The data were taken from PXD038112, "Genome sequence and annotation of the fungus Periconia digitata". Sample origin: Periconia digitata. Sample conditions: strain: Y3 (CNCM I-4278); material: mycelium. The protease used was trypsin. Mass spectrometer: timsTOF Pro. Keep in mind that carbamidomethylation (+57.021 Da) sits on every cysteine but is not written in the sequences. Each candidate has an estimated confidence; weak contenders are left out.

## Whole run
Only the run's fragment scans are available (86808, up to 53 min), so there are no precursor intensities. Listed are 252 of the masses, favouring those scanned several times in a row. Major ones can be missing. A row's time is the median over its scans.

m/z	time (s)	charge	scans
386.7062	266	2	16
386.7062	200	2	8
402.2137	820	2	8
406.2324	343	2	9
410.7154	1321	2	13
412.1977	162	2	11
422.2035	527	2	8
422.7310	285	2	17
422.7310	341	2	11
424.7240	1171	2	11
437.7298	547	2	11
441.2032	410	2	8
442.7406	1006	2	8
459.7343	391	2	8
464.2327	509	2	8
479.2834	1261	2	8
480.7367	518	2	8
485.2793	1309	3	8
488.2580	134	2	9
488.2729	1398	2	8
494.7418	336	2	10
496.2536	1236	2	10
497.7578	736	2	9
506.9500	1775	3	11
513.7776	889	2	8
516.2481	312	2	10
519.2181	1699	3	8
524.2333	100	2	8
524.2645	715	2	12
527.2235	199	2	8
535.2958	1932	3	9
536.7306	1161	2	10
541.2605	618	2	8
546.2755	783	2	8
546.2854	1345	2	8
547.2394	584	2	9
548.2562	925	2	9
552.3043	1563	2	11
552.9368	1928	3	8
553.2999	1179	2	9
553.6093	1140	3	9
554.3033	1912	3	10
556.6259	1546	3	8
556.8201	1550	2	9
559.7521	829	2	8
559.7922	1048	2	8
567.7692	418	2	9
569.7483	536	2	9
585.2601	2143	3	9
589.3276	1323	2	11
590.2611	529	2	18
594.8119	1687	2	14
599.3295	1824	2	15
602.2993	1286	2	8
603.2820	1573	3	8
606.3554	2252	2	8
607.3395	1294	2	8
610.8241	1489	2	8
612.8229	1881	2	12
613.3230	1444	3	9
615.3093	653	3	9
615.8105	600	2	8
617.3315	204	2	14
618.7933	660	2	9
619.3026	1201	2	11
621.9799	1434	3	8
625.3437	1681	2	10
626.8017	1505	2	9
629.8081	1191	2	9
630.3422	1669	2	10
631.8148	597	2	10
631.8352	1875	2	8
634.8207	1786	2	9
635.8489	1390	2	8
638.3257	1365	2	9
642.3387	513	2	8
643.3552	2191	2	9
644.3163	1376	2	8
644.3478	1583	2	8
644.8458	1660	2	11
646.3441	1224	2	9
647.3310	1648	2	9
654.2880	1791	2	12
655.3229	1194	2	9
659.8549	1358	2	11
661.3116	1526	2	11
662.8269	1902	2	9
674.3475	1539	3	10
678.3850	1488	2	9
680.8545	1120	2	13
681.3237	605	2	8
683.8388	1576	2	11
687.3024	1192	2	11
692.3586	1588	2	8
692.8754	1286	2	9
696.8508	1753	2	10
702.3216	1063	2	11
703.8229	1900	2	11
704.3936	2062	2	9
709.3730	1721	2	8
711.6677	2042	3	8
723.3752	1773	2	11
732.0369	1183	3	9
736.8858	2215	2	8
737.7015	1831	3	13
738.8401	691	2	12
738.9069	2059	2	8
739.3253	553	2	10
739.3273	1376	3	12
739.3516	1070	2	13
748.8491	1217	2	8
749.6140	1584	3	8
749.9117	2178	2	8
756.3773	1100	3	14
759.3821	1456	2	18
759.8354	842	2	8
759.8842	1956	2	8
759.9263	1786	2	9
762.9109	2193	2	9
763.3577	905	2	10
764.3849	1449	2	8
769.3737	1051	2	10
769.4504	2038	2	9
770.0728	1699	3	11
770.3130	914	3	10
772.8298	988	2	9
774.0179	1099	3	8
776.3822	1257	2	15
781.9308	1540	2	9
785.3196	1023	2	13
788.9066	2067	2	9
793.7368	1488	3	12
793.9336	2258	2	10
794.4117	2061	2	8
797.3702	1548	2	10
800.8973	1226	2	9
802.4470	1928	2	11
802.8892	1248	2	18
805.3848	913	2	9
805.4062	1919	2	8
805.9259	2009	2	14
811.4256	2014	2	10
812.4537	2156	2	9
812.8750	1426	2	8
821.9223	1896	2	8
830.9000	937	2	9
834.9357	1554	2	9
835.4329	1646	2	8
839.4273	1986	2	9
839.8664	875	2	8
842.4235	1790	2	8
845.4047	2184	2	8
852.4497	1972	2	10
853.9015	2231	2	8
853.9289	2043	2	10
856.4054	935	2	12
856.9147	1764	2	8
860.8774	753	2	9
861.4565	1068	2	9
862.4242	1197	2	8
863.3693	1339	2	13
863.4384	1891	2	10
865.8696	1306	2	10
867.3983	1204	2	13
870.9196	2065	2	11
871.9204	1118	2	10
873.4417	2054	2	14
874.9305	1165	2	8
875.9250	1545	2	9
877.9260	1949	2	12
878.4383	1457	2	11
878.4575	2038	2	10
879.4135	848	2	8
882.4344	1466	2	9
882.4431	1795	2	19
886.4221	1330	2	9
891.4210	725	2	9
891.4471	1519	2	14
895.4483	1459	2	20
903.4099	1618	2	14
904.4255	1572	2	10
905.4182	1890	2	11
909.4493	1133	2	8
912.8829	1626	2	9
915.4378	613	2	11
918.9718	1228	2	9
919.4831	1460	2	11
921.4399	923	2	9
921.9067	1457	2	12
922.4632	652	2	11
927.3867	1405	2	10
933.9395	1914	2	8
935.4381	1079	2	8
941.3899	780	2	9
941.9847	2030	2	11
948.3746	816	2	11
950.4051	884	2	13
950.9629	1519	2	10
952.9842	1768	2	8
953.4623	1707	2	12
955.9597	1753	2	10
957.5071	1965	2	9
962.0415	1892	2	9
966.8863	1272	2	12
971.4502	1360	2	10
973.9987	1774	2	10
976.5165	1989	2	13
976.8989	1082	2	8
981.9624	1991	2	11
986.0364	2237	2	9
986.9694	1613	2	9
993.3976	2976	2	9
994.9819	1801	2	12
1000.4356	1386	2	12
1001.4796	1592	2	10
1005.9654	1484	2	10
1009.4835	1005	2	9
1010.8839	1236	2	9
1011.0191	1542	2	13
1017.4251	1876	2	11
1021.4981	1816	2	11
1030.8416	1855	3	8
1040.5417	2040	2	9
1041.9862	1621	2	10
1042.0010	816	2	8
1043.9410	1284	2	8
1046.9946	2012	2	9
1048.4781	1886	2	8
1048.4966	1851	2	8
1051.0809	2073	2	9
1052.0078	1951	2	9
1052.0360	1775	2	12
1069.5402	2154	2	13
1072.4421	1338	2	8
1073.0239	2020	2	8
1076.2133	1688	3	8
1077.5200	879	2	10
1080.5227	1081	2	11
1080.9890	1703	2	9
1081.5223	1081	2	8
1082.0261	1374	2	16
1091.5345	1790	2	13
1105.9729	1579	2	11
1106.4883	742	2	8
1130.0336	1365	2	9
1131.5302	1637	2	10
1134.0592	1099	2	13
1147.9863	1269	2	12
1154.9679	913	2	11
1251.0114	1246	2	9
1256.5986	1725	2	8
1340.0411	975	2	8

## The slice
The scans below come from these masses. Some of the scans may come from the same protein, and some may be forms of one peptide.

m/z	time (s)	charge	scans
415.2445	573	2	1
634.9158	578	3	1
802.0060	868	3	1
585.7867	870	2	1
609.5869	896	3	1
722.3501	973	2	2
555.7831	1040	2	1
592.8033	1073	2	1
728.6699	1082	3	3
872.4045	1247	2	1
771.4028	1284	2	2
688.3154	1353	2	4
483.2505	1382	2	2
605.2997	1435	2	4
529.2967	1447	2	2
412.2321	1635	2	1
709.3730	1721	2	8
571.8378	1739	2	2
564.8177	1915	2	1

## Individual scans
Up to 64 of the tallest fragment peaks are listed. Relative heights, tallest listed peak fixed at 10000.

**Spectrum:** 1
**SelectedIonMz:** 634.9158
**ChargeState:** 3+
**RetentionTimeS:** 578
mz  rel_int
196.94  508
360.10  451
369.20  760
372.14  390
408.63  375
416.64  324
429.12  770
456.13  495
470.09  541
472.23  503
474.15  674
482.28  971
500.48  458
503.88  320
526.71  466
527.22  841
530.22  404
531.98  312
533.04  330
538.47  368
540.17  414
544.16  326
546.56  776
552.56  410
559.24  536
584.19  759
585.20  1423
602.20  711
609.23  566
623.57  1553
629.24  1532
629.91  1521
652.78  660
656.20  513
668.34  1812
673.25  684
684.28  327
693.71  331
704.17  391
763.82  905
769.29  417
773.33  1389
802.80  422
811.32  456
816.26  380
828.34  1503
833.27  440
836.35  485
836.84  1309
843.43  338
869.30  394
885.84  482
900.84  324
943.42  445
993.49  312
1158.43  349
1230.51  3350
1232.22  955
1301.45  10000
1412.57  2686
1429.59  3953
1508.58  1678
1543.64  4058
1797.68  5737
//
Annotated peaks: [(369.20, "y3+"), (482.28, "y4+"), (668.34, "y6+"), (1230.51, "y10+"), (1429.59, "y12+"), (1543.64, "y13+"), (836.84, "y14++"), (360.10, "b3+"), (474.15, "b4+"), (602.20, "b5+"), (673.25, "b6+"), (833.27, "b7+"), (527.22, "y9-NH3++"), (1412.57, "y12-NH3+"), (763.82, "y13-NH3++"), (828.34, "y14-NH3++"), (885.84, "y15-NH3++"), (456.13, "b4-H2O+"), (584.19, "b5-H2O+"), (656.20, "b6-NH3+"), (816.26, "b7-NH3+"), (629.24, "p-NH3+++")]
Plausible peptides:
- DDENQACQNCGEIGHR	99%
From: Branchpoint-bridging protein (PDIGIT_LOCUS6127, A0A9W4UBC2)

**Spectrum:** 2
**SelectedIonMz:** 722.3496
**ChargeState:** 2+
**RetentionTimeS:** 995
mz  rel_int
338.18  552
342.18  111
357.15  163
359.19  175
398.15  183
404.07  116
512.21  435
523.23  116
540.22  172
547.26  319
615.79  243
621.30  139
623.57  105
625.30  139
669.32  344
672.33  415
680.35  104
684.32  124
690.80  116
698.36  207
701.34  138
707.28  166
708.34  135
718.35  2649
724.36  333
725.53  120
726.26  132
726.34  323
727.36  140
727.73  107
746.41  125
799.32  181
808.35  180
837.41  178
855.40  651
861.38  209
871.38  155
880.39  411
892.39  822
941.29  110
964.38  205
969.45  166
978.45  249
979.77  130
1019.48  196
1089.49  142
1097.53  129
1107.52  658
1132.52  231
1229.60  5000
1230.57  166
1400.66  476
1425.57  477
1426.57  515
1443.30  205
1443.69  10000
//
Annotated peaks: [(338.18, "y2+"), (621.30, "y5+"), (718.35, "y6+"), (855.40, "y7+"), (1132.52, "y9+"), (726.34, "b6+"), (701.34, "y6-NH3+"), (837.41, "y7-H2O+"), (708.34, "b6-H2O+"), (1089.49, "b10-NH3+"), (698.36, "a6+"), (1443.69, "p+")]
Plausible peptides:
- TLPNYHPPADYR	70%
From: Branchpoint-bridging protein (PDIGIT_LOCUS6127, A0A9W4UBC2), if the peptide is right

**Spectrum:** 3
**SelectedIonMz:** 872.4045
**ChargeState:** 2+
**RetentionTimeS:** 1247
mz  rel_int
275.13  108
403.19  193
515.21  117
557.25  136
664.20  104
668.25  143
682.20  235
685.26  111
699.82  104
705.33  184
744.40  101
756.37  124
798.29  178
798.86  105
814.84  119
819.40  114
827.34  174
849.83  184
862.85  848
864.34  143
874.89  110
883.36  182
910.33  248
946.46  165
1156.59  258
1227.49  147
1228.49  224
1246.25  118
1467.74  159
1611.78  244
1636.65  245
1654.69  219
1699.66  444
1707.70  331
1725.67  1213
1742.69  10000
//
Annotated peaks: [(946.46, "y8+"), (1156.59, "y10+"), (668.25, "b6-NH3+")]
Plausible peptides:
- QDTENPLQSQVEAER	60%
From: Uncharacterized protein (PDIGIT_LOCUS5827, A0A9W4XU02), if the peptide is right

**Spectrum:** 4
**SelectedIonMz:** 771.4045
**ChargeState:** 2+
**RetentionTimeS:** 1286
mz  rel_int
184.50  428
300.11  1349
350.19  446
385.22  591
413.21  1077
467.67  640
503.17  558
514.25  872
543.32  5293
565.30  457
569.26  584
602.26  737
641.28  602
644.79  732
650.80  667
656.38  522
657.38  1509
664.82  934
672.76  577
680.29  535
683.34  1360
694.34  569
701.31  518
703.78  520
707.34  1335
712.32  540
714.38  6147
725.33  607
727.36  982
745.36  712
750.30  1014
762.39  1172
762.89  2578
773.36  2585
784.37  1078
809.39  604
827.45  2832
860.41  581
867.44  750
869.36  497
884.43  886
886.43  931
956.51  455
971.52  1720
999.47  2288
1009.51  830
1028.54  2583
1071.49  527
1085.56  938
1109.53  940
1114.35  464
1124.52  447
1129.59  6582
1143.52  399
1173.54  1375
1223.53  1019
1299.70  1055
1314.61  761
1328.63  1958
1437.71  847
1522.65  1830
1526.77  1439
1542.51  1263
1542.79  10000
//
Annotated peaks: [(543.32, "y5+"), (971.52, "y9+"), (1028.54, "y10+"), (1129.59, "y11+"), (565.30, "y11++"), (1299.70, "y13+"), (714.38, "y14++"), (413.21, "b4+"), (514.25, "b5+"), (999.47, "b10+"), (641.28, "b7-NH3+"), (869.36, "b9-NH3+"), (385.22, "a4+"), (762.39, "p-H2O++"), (762.89, "p-NH3++")]
Plausible peptides:
- NQGITGSNNIPLGTR	90%
From: Branchpoint-bridging protein (PDIGIT_LOCUS6127, A0A9W4UBC2)

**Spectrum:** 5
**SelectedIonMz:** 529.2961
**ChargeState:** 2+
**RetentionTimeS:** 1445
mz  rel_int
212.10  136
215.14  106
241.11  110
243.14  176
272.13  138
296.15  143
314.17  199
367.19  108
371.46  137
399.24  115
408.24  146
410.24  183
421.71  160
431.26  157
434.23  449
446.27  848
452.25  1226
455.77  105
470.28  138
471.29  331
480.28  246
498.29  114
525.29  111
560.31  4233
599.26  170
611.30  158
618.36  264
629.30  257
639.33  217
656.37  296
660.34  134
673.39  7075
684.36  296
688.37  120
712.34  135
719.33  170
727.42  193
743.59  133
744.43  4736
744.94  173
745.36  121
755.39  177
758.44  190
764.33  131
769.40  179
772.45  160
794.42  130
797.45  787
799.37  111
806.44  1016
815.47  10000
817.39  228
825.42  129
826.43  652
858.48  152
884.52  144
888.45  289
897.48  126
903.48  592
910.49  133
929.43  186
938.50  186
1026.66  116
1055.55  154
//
Annotated peaks: [(446.27, "y4+"), (560.31, "y5+"), (673.39, "y6+"), (744.43, "y7+"), (815.47, "y8+"), (408.24, "y8++"), (314.17, "b3+"), (498.29, "b5+"), (656.37, "y6-NH3+"), (797.45, "y8-H2O+"), (455.77, "y9-H2O++"), (480.28, "b5-H2O+"), (215.14, "a2+")]
Plausible peptides:
- ELAALNGTLR	99%
From: Branchpoint-bridging protein (PDIGIT_LOCUS6127, A0A9W4UBC2)

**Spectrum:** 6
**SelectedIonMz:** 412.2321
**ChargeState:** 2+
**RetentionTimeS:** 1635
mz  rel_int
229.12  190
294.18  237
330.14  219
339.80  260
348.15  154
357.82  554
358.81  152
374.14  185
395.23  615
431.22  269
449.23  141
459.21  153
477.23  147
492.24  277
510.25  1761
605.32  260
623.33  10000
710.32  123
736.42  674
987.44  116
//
Annotated peaks: [(294.18, "y2+"), (395.23, "y3+"), (510.25, "y4+"), (623.33, "y5+"), (736.42, "y6+"), (492.24, "y4-H2O+"), (605.32, "y5-H2O+")]
Plausible peptides:
- SLIDTFK	99%
From: NADP-dependent mannitol dehydrogenase (PDIGIT_LOCUS14299, A0A9W4UQH3)

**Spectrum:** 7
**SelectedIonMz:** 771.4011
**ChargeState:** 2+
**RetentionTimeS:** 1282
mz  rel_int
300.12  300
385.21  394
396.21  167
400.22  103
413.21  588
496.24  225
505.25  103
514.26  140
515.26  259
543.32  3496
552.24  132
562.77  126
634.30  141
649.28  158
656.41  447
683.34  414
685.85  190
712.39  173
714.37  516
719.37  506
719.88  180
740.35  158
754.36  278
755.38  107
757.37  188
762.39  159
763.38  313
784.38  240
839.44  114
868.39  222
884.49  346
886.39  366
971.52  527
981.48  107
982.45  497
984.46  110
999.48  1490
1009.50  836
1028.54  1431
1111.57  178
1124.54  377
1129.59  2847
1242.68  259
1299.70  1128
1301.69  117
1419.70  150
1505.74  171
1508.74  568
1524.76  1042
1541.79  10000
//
Same precursor as scan 4 and at about the same time. Shared peaks include that scan's b5+, b10+, y5+, y9+, y10+, y11+, y13+ and y14++.
Annotated peaks: [(543.32, "y5+"), (656.41, "y6+"), (884.49, "y8+"), (971.52, "y9+"), (1028.54, "y10+"), (1129.59, "y11+"), (1242.68, "y12+"), (1299.70, "y13+"), (714.37, "y14++"), (300.12, "b3+"), (413.21, "b4+"), (514.26, "b5+"), (886.39, "b9+"), (999.48, "b10+"), (1111.57, "y11-H2O+"), (496.24, "b5-H2O+"), (868.39, "b9-H2O+"), (982.45, "b10-NH3+"), (385.21, "a4+"), (762.39, "p-H2O++"), (1541.79, "p+")]
Plausible peptides:
- NQGITGSNNIPLGTR	99%
From: Branchpoint-bridging protein (PDIGIT_LOCUS6127, A0A9W4UBC2)

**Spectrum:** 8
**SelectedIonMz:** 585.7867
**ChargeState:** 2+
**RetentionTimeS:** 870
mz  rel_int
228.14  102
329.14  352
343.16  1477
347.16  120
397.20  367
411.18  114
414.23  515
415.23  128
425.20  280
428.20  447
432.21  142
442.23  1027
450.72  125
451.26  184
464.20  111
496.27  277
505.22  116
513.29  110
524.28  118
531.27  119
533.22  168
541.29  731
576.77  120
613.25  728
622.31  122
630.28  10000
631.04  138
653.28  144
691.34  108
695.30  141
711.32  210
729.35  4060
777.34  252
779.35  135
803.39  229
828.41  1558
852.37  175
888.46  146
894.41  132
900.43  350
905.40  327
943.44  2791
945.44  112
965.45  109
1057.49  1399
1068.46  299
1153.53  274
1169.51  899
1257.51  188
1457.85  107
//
Annotated peaks: [(347.16, "y3+"), (533.22, "y5+"), (630.28, "y6+"), (729.35, "y7+"), (828.41, "y8+"), (943.44, "y9+"), (1057.49, "y10+"), (228.14, "b2+"), (343.16, "b3+"), (442.23, "b4+"), (541.29, "b5+"), (613.25, "y6-NH3+"), (425.20, "b4-NH3+"), (524.28, "b5-NH3+"), (414.23, "a4+"), (513.29, "a5+"), (329.14, "internal-NDV")]
Plausible peptides:
- INDVVPADGDR	99%
From: Branchpoint-bridging protein (PDIGIT_LOCUS6127, A0A9W4UBC2)

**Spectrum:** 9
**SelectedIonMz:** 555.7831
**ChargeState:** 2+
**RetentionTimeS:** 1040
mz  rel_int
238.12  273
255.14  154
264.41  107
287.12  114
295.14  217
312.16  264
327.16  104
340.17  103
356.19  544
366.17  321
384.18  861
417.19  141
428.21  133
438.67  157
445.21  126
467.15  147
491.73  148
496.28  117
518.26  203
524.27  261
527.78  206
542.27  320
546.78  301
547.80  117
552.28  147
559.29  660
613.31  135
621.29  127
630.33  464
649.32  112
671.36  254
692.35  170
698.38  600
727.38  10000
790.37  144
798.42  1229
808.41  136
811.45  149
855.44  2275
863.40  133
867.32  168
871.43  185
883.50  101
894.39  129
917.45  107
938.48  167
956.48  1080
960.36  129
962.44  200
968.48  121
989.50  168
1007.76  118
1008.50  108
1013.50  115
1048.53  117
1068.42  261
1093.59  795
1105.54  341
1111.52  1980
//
Annotated peaks: [(559.29, "y4+"), (630.33, "y5+"), (727.38, "y6+"), (798.42, "y7+"), (855.44, "y8+"), (956.48, "y9+"), (384.18, "b5+"), (552.28, "b7+"), (649.32, "b8+"), (445.21, "y3-NH3+"), (542.27, "y4-NH3+"), (613.31, "y5-NH3+"), (938.48, "y9-H2O+"), (238.12, "b3-H2O+"), (295.14, "b4-H2O+"), (366.17, "b5-H2O+"), (356.19, "a5+"), (546.78, "p-H2O++")]
Plausible peptides:
- GPTGAPAPWTR	99%
From: Branchpoint-bridging protein (PDIGIT_LOCUS6127, A0A9W4UBC2)

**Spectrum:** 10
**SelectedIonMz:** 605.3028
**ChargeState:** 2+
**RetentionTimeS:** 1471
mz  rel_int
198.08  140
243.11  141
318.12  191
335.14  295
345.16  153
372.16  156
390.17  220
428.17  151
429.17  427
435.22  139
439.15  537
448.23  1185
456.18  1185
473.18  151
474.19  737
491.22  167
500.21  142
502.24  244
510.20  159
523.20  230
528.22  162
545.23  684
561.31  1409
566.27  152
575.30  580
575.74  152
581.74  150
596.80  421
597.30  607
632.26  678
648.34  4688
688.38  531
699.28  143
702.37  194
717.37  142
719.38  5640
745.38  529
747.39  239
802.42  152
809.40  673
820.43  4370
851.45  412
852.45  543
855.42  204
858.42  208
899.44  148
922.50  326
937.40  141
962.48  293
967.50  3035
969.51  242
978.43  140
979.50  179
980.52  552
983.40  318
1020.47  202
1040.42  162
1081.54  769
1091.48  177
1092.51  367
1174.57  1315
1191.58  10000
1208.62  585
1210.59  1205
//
Annotated peaks: [(335.14, "y2+"), (448.23, "y3+"), (561.31, "y4+"), (648.34, "y5+"), (719.38, "y6+"), (820.43, "y7+"), (967.50, "y8+"), (1081.54, "y9+"), (390.17, "b3+"), (491.22, "b4+"), (318.12, "y2-NH3+"), (702.37, "y6-NH3+"), (802.42, "y7-H2O+"), (372.16, "b3-H2O+"), (474.19, "b4-NH3+"), (545.23, "b5-NH3+"), (632.26, "b6-NH3+"), (858.42, "b8-NH3+"), (596.80, "p-NH3++"), (597.30, "p-NH3++ isotope")]
Plausible peptides:
- QNFTASIICR	99%
From: Branchpoint-bridging protein (PDIGIT_LOCUS6127, A0A9W4UBC2)

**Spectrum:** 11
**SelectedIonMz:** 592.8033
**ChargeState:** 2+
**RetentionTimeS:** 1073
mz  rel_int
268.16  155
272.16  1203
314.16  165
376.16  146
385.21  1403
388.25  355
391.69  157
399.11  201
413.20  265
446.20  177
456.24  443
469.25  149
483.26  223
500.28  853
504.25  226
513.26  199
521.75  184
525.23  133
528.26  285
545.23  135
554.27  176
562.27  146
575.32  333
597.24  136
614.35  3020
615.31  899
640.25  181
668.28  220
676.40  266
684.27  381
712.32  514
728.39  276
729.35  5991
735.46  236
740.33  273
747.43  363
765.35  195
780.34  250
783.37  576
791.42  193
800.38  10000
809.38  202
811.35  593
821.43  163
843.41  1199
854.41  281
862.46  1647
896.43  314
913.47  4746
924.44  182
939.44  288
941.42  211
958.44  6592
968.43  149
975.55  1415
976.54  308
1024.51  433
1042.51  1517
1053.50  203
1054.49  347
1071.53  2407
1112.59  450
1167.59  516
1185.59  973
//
Annotated peaks: [(388.25, "y3+"), (614.35, "y5+"), (728.39, "y6+"), (843.41, "y7+"), (958.44, "y8+"), (1071.53, "y9+"), (941.42, "y8-NH3+"), (1053.50, "y9-H2O+"), (1054.49, "y9-NH3+"), (780.34, "b7-NH3+")]
Plausible peptides:
- ILDDNPELQK	99%
From: NADP-dependent mannitol dehydrogenase (PDIGIT_LOCUS14299, A0A9W4UQH3)

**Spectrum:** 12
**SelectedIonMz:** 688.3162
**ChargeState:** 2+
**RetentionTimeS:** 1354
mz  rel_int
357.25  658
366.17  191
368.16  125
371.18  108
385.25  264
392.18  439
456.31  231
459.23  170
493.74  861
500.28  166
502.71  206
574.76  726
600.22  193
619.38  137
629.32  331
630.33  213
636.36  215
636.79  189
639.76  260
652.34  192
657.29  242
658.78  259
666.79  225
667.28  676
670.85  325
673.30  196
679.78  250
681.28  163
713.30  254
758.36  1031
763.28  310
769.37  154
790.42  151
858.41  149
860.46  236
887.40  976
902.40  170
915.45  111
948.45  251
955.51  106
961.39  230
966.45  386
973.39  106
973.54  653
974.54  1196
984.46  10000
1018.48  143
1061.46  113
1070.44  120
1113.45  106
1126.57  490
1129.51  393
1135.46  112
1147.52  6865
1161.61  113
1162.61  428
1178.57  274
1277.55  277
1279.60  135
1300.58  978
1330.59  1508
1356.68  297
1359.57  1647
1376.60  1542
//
Annotated peaks: [(385.25, "y3+"), (500.28, "y4+"), (629.32, "y5+"), (758.36, "y6+"), (887.40, "y7+"), (984.46, "y8+"), (1147.52, "y9+"), (392.18, "b3+"), (966.45, "y8-H2O+"), (1129.51, "y9-H2O+")]
Plausible peptides:
- VEYPEEEDLPR	99%
From: NADP-dependent mannitol dehydrogenase (PDIGIT_LOCUS14299, A0A9W4UQH3)

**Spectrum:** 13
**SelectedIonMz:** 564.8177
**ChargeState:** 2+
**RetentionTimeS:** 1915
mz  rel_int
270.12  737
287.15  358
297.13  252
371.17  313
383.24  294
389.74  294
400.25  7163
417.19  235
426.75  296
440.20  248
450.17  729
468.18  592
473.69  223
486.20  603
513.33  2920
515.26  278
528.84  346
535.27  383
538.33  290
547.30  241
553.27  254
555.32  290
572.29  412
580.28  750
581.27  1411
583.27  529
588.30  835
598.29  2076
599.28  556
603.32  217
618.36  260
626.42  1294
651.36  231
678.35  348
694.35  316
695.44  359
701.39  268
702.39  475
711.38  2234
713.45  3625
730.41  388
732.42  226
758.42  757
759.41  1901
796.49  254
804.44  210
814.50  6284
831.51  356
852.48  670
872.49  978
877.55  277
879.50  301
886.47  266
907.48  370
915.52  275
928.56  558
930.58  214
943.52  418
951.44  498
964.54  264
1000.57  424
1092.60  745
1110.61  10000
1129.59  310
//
Annotated peaks: [(400.25, "y4+"), (513.33, "y5+"), (626.42, "y6+"), (713.45, "y7+"), (814.50, "y8+"), (1000.57, "y9+"), (695.44, "y7-H2O+"), (297.13, "b2-H2O+"), (486.20, "b4-NH3+"), (598.29, "b5-H2O+"), (599.28, "b5-NH3+"), (711.38, "b6-H2O+"), (287.15, "a2+")]
Plausible peptides:
- QWTSLIPVGK	99%
From: NADP-dependent mannitol dehydrogenase (PDIGIT_LOCUS14299, A0A9W4UQH3)

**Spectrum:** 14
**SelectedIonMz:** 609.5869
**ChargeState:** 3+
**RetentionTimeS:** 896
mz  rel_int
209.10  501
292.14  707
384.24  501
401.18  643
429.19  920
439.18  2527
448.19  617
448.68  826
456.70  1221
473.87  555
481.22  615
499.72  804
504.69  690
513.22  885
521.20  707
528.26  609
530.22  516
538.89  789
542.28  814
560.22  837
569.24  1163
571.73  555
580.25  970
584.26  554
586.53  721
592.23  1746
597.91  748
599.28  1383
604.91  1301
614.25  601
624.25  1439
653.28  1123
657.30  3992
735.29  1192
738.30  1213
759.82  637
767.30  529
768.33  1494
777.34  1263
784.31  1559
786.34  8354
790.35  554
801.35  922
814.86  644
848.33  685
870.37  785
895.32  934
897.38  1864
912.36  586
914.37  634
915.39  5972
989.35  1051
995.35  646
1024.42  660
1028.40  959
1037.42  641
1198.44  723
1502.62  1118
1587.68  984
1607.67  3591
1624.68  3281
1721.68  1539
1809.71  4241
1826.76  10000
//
Annotated peaks: [(429.19, "y3+"), (542.28, "y4+"), (657.30, "y5+"), (786.34, "y6+"), (915.39, "y7+"), (777.34, "y13++"), (1624.68, "y14+"), (870.37, "y15++"), (784.31, "b8+"), (456.70, "b9++"), (768.33, "b14++"), (848.33, "b15++"), (897.38, "y7-H2O+"), (513.22, "y8-H2O++"), (614.25, "y10-NH3++"), (1607.67, "y14-NH3+"), (767.30, "b8-NH3+"), (448.19, "b9-NH3++"), (1024.42, "b10-NH3+"), (759.82, "b14-NH3++"), (1826.76, "p+"), (209.10, "internal-AH")]
Plausible peptides:
- SDAAHTSNQEEDLHCL	99%
From: Branchpoint-bridging protein (PDIGIT_LOCUS6127, A0A9W4UBC2)

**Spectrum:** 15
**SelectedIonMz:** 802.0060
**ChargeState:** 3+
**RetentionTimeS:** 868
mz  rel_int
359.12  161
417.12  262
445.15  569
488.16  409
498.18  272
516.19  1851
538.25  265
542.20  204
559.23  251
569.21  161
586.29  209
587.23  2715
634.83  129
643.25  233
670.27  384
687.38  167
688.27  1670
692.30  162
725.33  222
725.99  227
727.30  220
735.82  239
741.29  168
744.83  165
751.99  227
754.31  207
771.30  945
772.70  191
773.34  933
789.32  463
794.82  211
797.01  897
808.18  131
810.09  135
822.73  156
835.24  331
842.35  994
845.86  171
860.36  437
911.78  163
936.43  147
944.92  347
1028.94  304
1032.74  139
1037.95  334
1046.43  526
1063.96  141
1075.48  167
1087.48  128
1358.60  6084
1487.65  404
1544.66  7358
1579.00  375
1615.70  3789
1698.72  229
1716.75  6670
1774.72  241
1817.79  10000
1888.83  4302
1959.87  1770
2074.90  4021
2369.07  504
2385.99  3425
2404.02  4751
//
Annotated peaks: [(1075.48, "y10+"), (538.25, "y10++"), (1358.60, "y13+"), (1487.65, "y14+"), (1544.66, "y15+"), (1615.70, "y16+"), (1716.75, "y17+"), (1817.79, "y18+"), (1888.83, "y19+"), (944.92, "y19++"), (1959.87, "y20+"), (2074.90, "y21+"), (1037.95, "y21++"), (692.30, "y21+++"), (1087.48, "y22++"), (725.33, "y22+++"), (445.15, "b4+"), (516.19, "b5+"), (587.23, "b6+"), (688.27, "b7+"), (789.32, "b8+"), (860.36, "b9+"), (1046.43, "b11+"), (1698.72, "y17-H2O+"), (1028.94, "y21-H2O++"), (498.18, "b5-H2O+"), (670.27, "b7-H2O+"), (771.30, "b8-H2O+"), (842.35, "b9-H2O+"), (2404.02, "p+")]
Plausible peptides:
- DDVDAATTAGEPGESGAHEGQYAR	99%
From: NADP-dependent mannitol dehydrogenase (PDIGIT_LOCUS14299, A0A9W4UQH3)

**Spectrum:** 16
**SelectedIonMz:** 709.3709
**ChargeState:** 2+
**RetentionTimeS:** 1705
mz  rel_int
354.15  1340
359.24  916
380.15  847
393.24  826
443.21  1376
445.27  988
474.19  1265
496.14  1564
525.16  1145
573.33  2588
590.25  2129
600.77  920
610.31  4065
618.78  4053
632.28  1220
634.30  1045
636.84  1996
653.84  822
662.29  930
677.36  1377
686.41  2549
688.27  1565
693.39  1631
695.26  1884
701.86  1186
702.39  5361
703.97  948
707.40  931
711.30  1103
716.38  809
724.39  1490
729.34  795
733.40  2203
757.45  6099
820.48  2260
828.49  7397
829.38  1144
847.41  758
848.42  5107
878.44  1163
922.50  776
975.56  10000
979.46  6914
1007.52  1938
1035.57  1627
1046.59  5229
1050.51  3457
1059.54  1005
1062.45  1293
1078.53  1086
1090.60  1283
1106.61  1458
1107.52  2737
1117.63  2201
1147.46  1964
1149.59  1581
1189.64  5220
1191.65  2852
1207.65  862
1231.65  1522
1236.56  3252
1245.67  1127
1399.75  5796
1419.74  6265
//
Annotated peaks: [(445.27, "y4+"), (573.33, "y5+"), (686.41, "y6+"), (757.45, "y7+"), (828.49, "y8+"), (975.56, "y9+"), (1046.59, "y10+"), (1117.63, "y11+"), (1231.65, "y12+"), (590.25, "b6+")]
Plausible peptides:
- EGNAAFAALQAQVK	98%
From: Uncharacterized protein (PDIGIT_LOCUS5827, A0A9W4XU02)

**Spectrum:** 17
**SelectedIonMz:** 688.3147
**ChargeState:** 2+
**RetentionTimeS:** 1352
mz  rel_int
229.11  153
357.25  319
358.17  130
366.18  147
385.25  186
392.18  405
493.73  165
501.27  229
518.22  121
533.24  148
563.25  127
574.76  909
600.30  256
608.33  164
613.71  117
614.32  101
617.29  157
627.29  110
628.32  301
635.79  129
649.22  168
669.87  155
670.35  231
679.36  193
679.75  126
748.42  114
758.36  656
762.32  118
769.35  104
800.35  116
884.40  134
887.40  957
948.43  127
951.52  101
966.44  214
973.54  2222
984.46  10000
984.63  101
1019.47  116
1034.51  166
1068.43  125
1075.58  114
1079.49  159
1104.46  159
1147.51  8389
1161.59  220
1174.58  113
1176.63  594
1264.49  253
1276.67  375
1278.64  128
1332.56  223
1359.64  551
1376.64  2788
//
The same precursor as scan 12 and at about the same time. The peaks in common include that scan's b3+, y3+, y6+, y7+, y8+ and y9+.
Annotated peaks: [(385.25, "y3+"), (758.36, "y6+"), (887.40, "y7+"), (984.46, "y8+"), (1147.51, "y9+"), (392.18, "b3+"), (1104.46, "b9+"), (966.44, "y8-H2O+")]
Plausible peptides:
- VEYPEEEDLPR	99%
From: NADP-dependent mannitol dehydrogenase (PDIGIT_LOCUS14299, A0A9W4UQH3)

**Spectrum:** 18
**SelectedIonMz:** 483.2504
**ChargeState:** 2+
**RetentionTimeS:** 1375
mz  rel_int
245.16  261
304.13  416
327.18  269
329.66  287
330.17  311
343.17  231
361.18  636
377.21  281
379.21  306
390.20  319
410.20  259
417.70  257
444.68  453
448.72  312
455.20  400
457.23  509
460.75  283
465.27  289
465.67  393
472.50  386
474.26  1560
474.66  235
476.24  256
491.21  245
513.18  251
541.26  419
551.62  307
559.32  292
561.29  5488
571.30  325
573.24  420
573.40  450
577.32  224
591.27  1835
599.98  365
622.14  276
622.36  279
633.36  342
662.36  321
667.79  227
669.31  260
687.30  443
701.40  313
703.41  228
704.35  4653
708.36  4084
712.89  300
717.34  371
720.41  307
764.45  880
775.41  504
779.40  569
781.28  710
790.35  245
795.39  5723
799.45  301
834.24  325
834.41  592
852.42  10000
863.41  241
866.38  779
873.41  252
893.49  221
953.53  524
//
Annotated peaks: [(361.18, "y3+"), (474.26, "y4+"), (561.29, "y5+"), (708.36, "y6+"), (795.39, "y7+"), (852.42, "y8+"), (343.17, "y3-H2O+"), (834.41, "y8-H2O+"), (417.70, "y8-H2O++")]
Plausible peptides:
- LGSFSLEGR	99%
From: NADP-dependent mannitol dehydrogenase (PDIGIT_LOCUS14299, A0A9W4UQH3)

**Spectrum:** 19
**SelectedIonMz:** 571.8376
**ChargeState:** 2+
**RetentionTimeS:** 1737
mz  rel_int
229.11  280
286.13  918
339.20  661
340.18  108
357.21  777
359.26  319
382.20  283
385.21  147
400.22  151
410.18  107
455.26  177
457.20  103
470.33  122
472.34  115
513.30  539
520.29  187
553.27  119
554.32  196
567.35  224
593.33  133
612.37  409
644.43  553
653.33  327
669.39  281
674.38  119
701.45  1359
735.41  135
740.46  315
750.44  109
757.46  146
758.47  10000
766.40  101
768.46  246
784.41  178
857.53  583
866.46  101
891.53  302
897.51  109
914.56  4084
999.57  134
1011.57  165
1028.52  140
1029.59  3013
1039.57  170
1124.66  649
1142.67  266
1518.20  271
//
Annotated peaks: [(359.26, "y3+"), (472.34, "y4+"), (644.43, "y6+"), (701.45, "y7+"), (758.47, "y8+"), (857.53, "y9+"), (914.56, "y10+"), (1029.59, "y11+"), (286.13, "b3+"), (385.21, "b4+"), (784.41, "b9+"), (897.51, "b10+"), (740.46, "y8-H2O+"), (1011.57, "y11-H2O+"), (653.33, "b8-H2O+"), (766.40, "b9-H2O+"), (357.21, "a4+"), (1142.67, "p+")]
Plausible peptides:
- LDGVGGATLLVK	99%
From: Uncharacterized protein (PDIGIT_LOCUS5827, A0A9W4XU02)

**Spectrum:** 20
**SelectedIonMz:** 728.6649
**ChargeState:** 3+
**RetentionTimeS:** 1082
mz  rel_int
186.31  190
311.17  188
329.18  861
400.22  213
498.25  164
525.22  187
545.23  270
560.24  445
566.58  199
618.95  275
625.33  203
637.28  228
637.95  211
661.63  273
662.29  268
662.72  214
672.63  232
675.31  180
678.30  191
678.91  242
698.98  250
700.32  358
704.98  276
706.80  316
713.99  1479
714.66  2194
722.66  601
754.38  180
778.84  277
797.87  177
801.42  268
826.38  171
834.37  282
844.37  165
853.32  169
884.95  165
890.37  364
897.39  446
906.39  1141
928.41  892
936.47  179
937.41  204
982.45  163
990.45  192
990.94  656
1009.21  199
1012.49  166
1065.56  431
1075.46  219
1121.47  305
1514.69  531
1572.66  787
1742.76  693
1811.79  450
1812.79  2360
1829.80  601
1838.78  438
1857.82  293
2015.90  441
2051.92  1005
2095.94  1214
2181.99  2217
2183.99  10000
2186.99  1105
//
Annotated peaks: nothing assigned
Plausible peptides: no confident match

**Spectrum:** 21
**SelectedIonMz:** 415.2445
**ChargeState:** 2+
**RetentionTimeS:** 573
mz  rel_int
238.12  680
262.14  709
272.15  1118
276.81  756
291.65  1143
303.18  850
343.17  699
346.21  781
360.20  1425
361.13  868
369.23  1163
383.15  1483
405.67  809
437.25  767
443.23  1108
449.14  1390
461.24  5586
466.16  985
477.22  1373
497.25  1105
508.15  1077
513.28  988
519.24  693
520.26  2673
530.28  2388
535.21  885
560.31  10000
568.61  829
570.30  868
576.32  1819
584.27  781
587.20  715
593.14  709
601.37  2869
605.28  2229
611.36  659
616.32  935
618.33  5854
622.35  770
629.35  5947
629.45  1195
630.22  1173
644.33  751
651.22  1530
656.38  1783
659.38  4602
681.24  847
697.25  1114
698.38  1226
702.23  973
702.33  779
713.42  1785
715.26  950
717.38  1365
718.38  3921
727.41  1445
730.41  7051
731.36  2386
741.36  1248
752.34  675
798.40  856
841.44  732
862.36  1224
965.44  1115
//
Annotated peaks: [(303.18, "y3+"), (360.20, "y4+"), (461.24, "y5+"), (560.31, "y6+"), (659.38, "y7+"), (730.41, "y8+"), (343.17, "y4-NH3+"), (443.23, "y5-H2O+"), (272.15, "y6-NH3++")]
Plausible peptides:
- VAVVTGGAR	99%
From: NADP-dependent mannitol dehydrogenase (PDIGIT_LOCUS14299, A0A9W4UQH3)

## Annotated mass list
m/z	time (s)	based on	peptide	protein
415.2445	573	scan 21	VAVVTGGAR	NADP-dependent mannitol dehydrogenase (A0A9W4UQH3)
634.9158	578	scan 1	DDENQACQNCGEIGHR	Branchpoint-bridging protein (A0A9W4UBC2)
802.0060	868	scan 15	DDVDAATTAGEPGESGAHEGQYAR	NADP-dependent mannitol dehydrogenase (A0A9W4UQH3)
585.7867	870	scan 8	INDVVPADGDR	Branchpoint-bridging protein (A0A9W4UBC2)
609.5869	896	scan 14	SDAAHTSNQEEDLHCL	Branchpoint-bridging protein (A0A9W4UBC2)
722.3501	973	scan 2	TLPNYHPPADYR (uncertain)	Branchpoint-bridging protein (A0A9W4UBC2), if the peptide is right
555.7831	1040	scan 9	GPTGAPAPWTR	Branchpoint-bridging protein (A0A9W4UBC2)
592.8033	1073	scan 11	ILDDNPELQK	NADP-dependent mannitol dehydrogenase (A0A9W4UQH3)
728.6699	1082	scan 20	not assigned	-
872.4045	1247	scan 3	QDTENPLQSQVEAER (uncertain)	Uncharacterized protein (A0A9W4XU02), if the peptide is right
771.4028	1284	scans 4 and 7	NQGITGSNNIPLGTR	Branchpoint-bridging protein (A0A9W4UBC2)
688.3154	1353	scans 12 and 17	VEYPEEEDLPR	NADP-dependent mannitol dehydrogenase (A0A9W4UQH3)
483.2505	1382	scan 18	LGSFSLEGR	NADP-dependent mannitol dehydrogenase (A0A9W4UQH3)
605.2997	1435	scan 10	QNFTASIICR	Branchpoint-bridging protein (A0A9W4UBC2)
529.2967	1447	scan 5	ELAALNGTLR	Branchpoint-bridging protein (A0A9W4UBC2)
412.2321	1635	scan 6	SLIDTFK	NADP-dependent mannitol dehydrogenase (A0A9W4UQH3)
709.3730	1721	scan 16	EGNAAFAALQAQVK	Uncharacterized protein (A0A9W4XU02)
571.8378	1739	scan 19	LDGVGGATLLVK	Uncharacterized protein (A0A9W4XU02)
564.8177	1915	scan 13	QWTSLIPVGK	NADP-dependent mannitol dehydrogenase (A0A9W4UQH3)

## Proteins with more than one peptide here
- Scans 1, 4, 5, 7, 8, 9, 10 and 14: 7 peptides of Branchpoint-bridging protein (PDIGIT_LOCUS6127, A0A9W4UBC2). These scans cover residues 5-19, 114-124, 234-249, 289-314, 322-331 and 415-425 of its 578 residues. Scan 2 may belong here too.
- Scans 6, 11, 12, 13, 15, 17, 18 and 21: 7 peptides of NADP-dependent mannitol dehydrogenase (PDIGIT_LOCUS14299, A0A9W4UQH3). These scans cover residues 50-73, 80-90, 106-123, 156-162 and 316-335 of its 421 residues.
- Scans 16 and 19: 2 peptides of Uncharacterized protein (PDIGIT_LOCUS5827, A0A9W4XU02). These scans cover residues 132-145 and 311-322 of its 376 residues. Scan 3 may belong here too.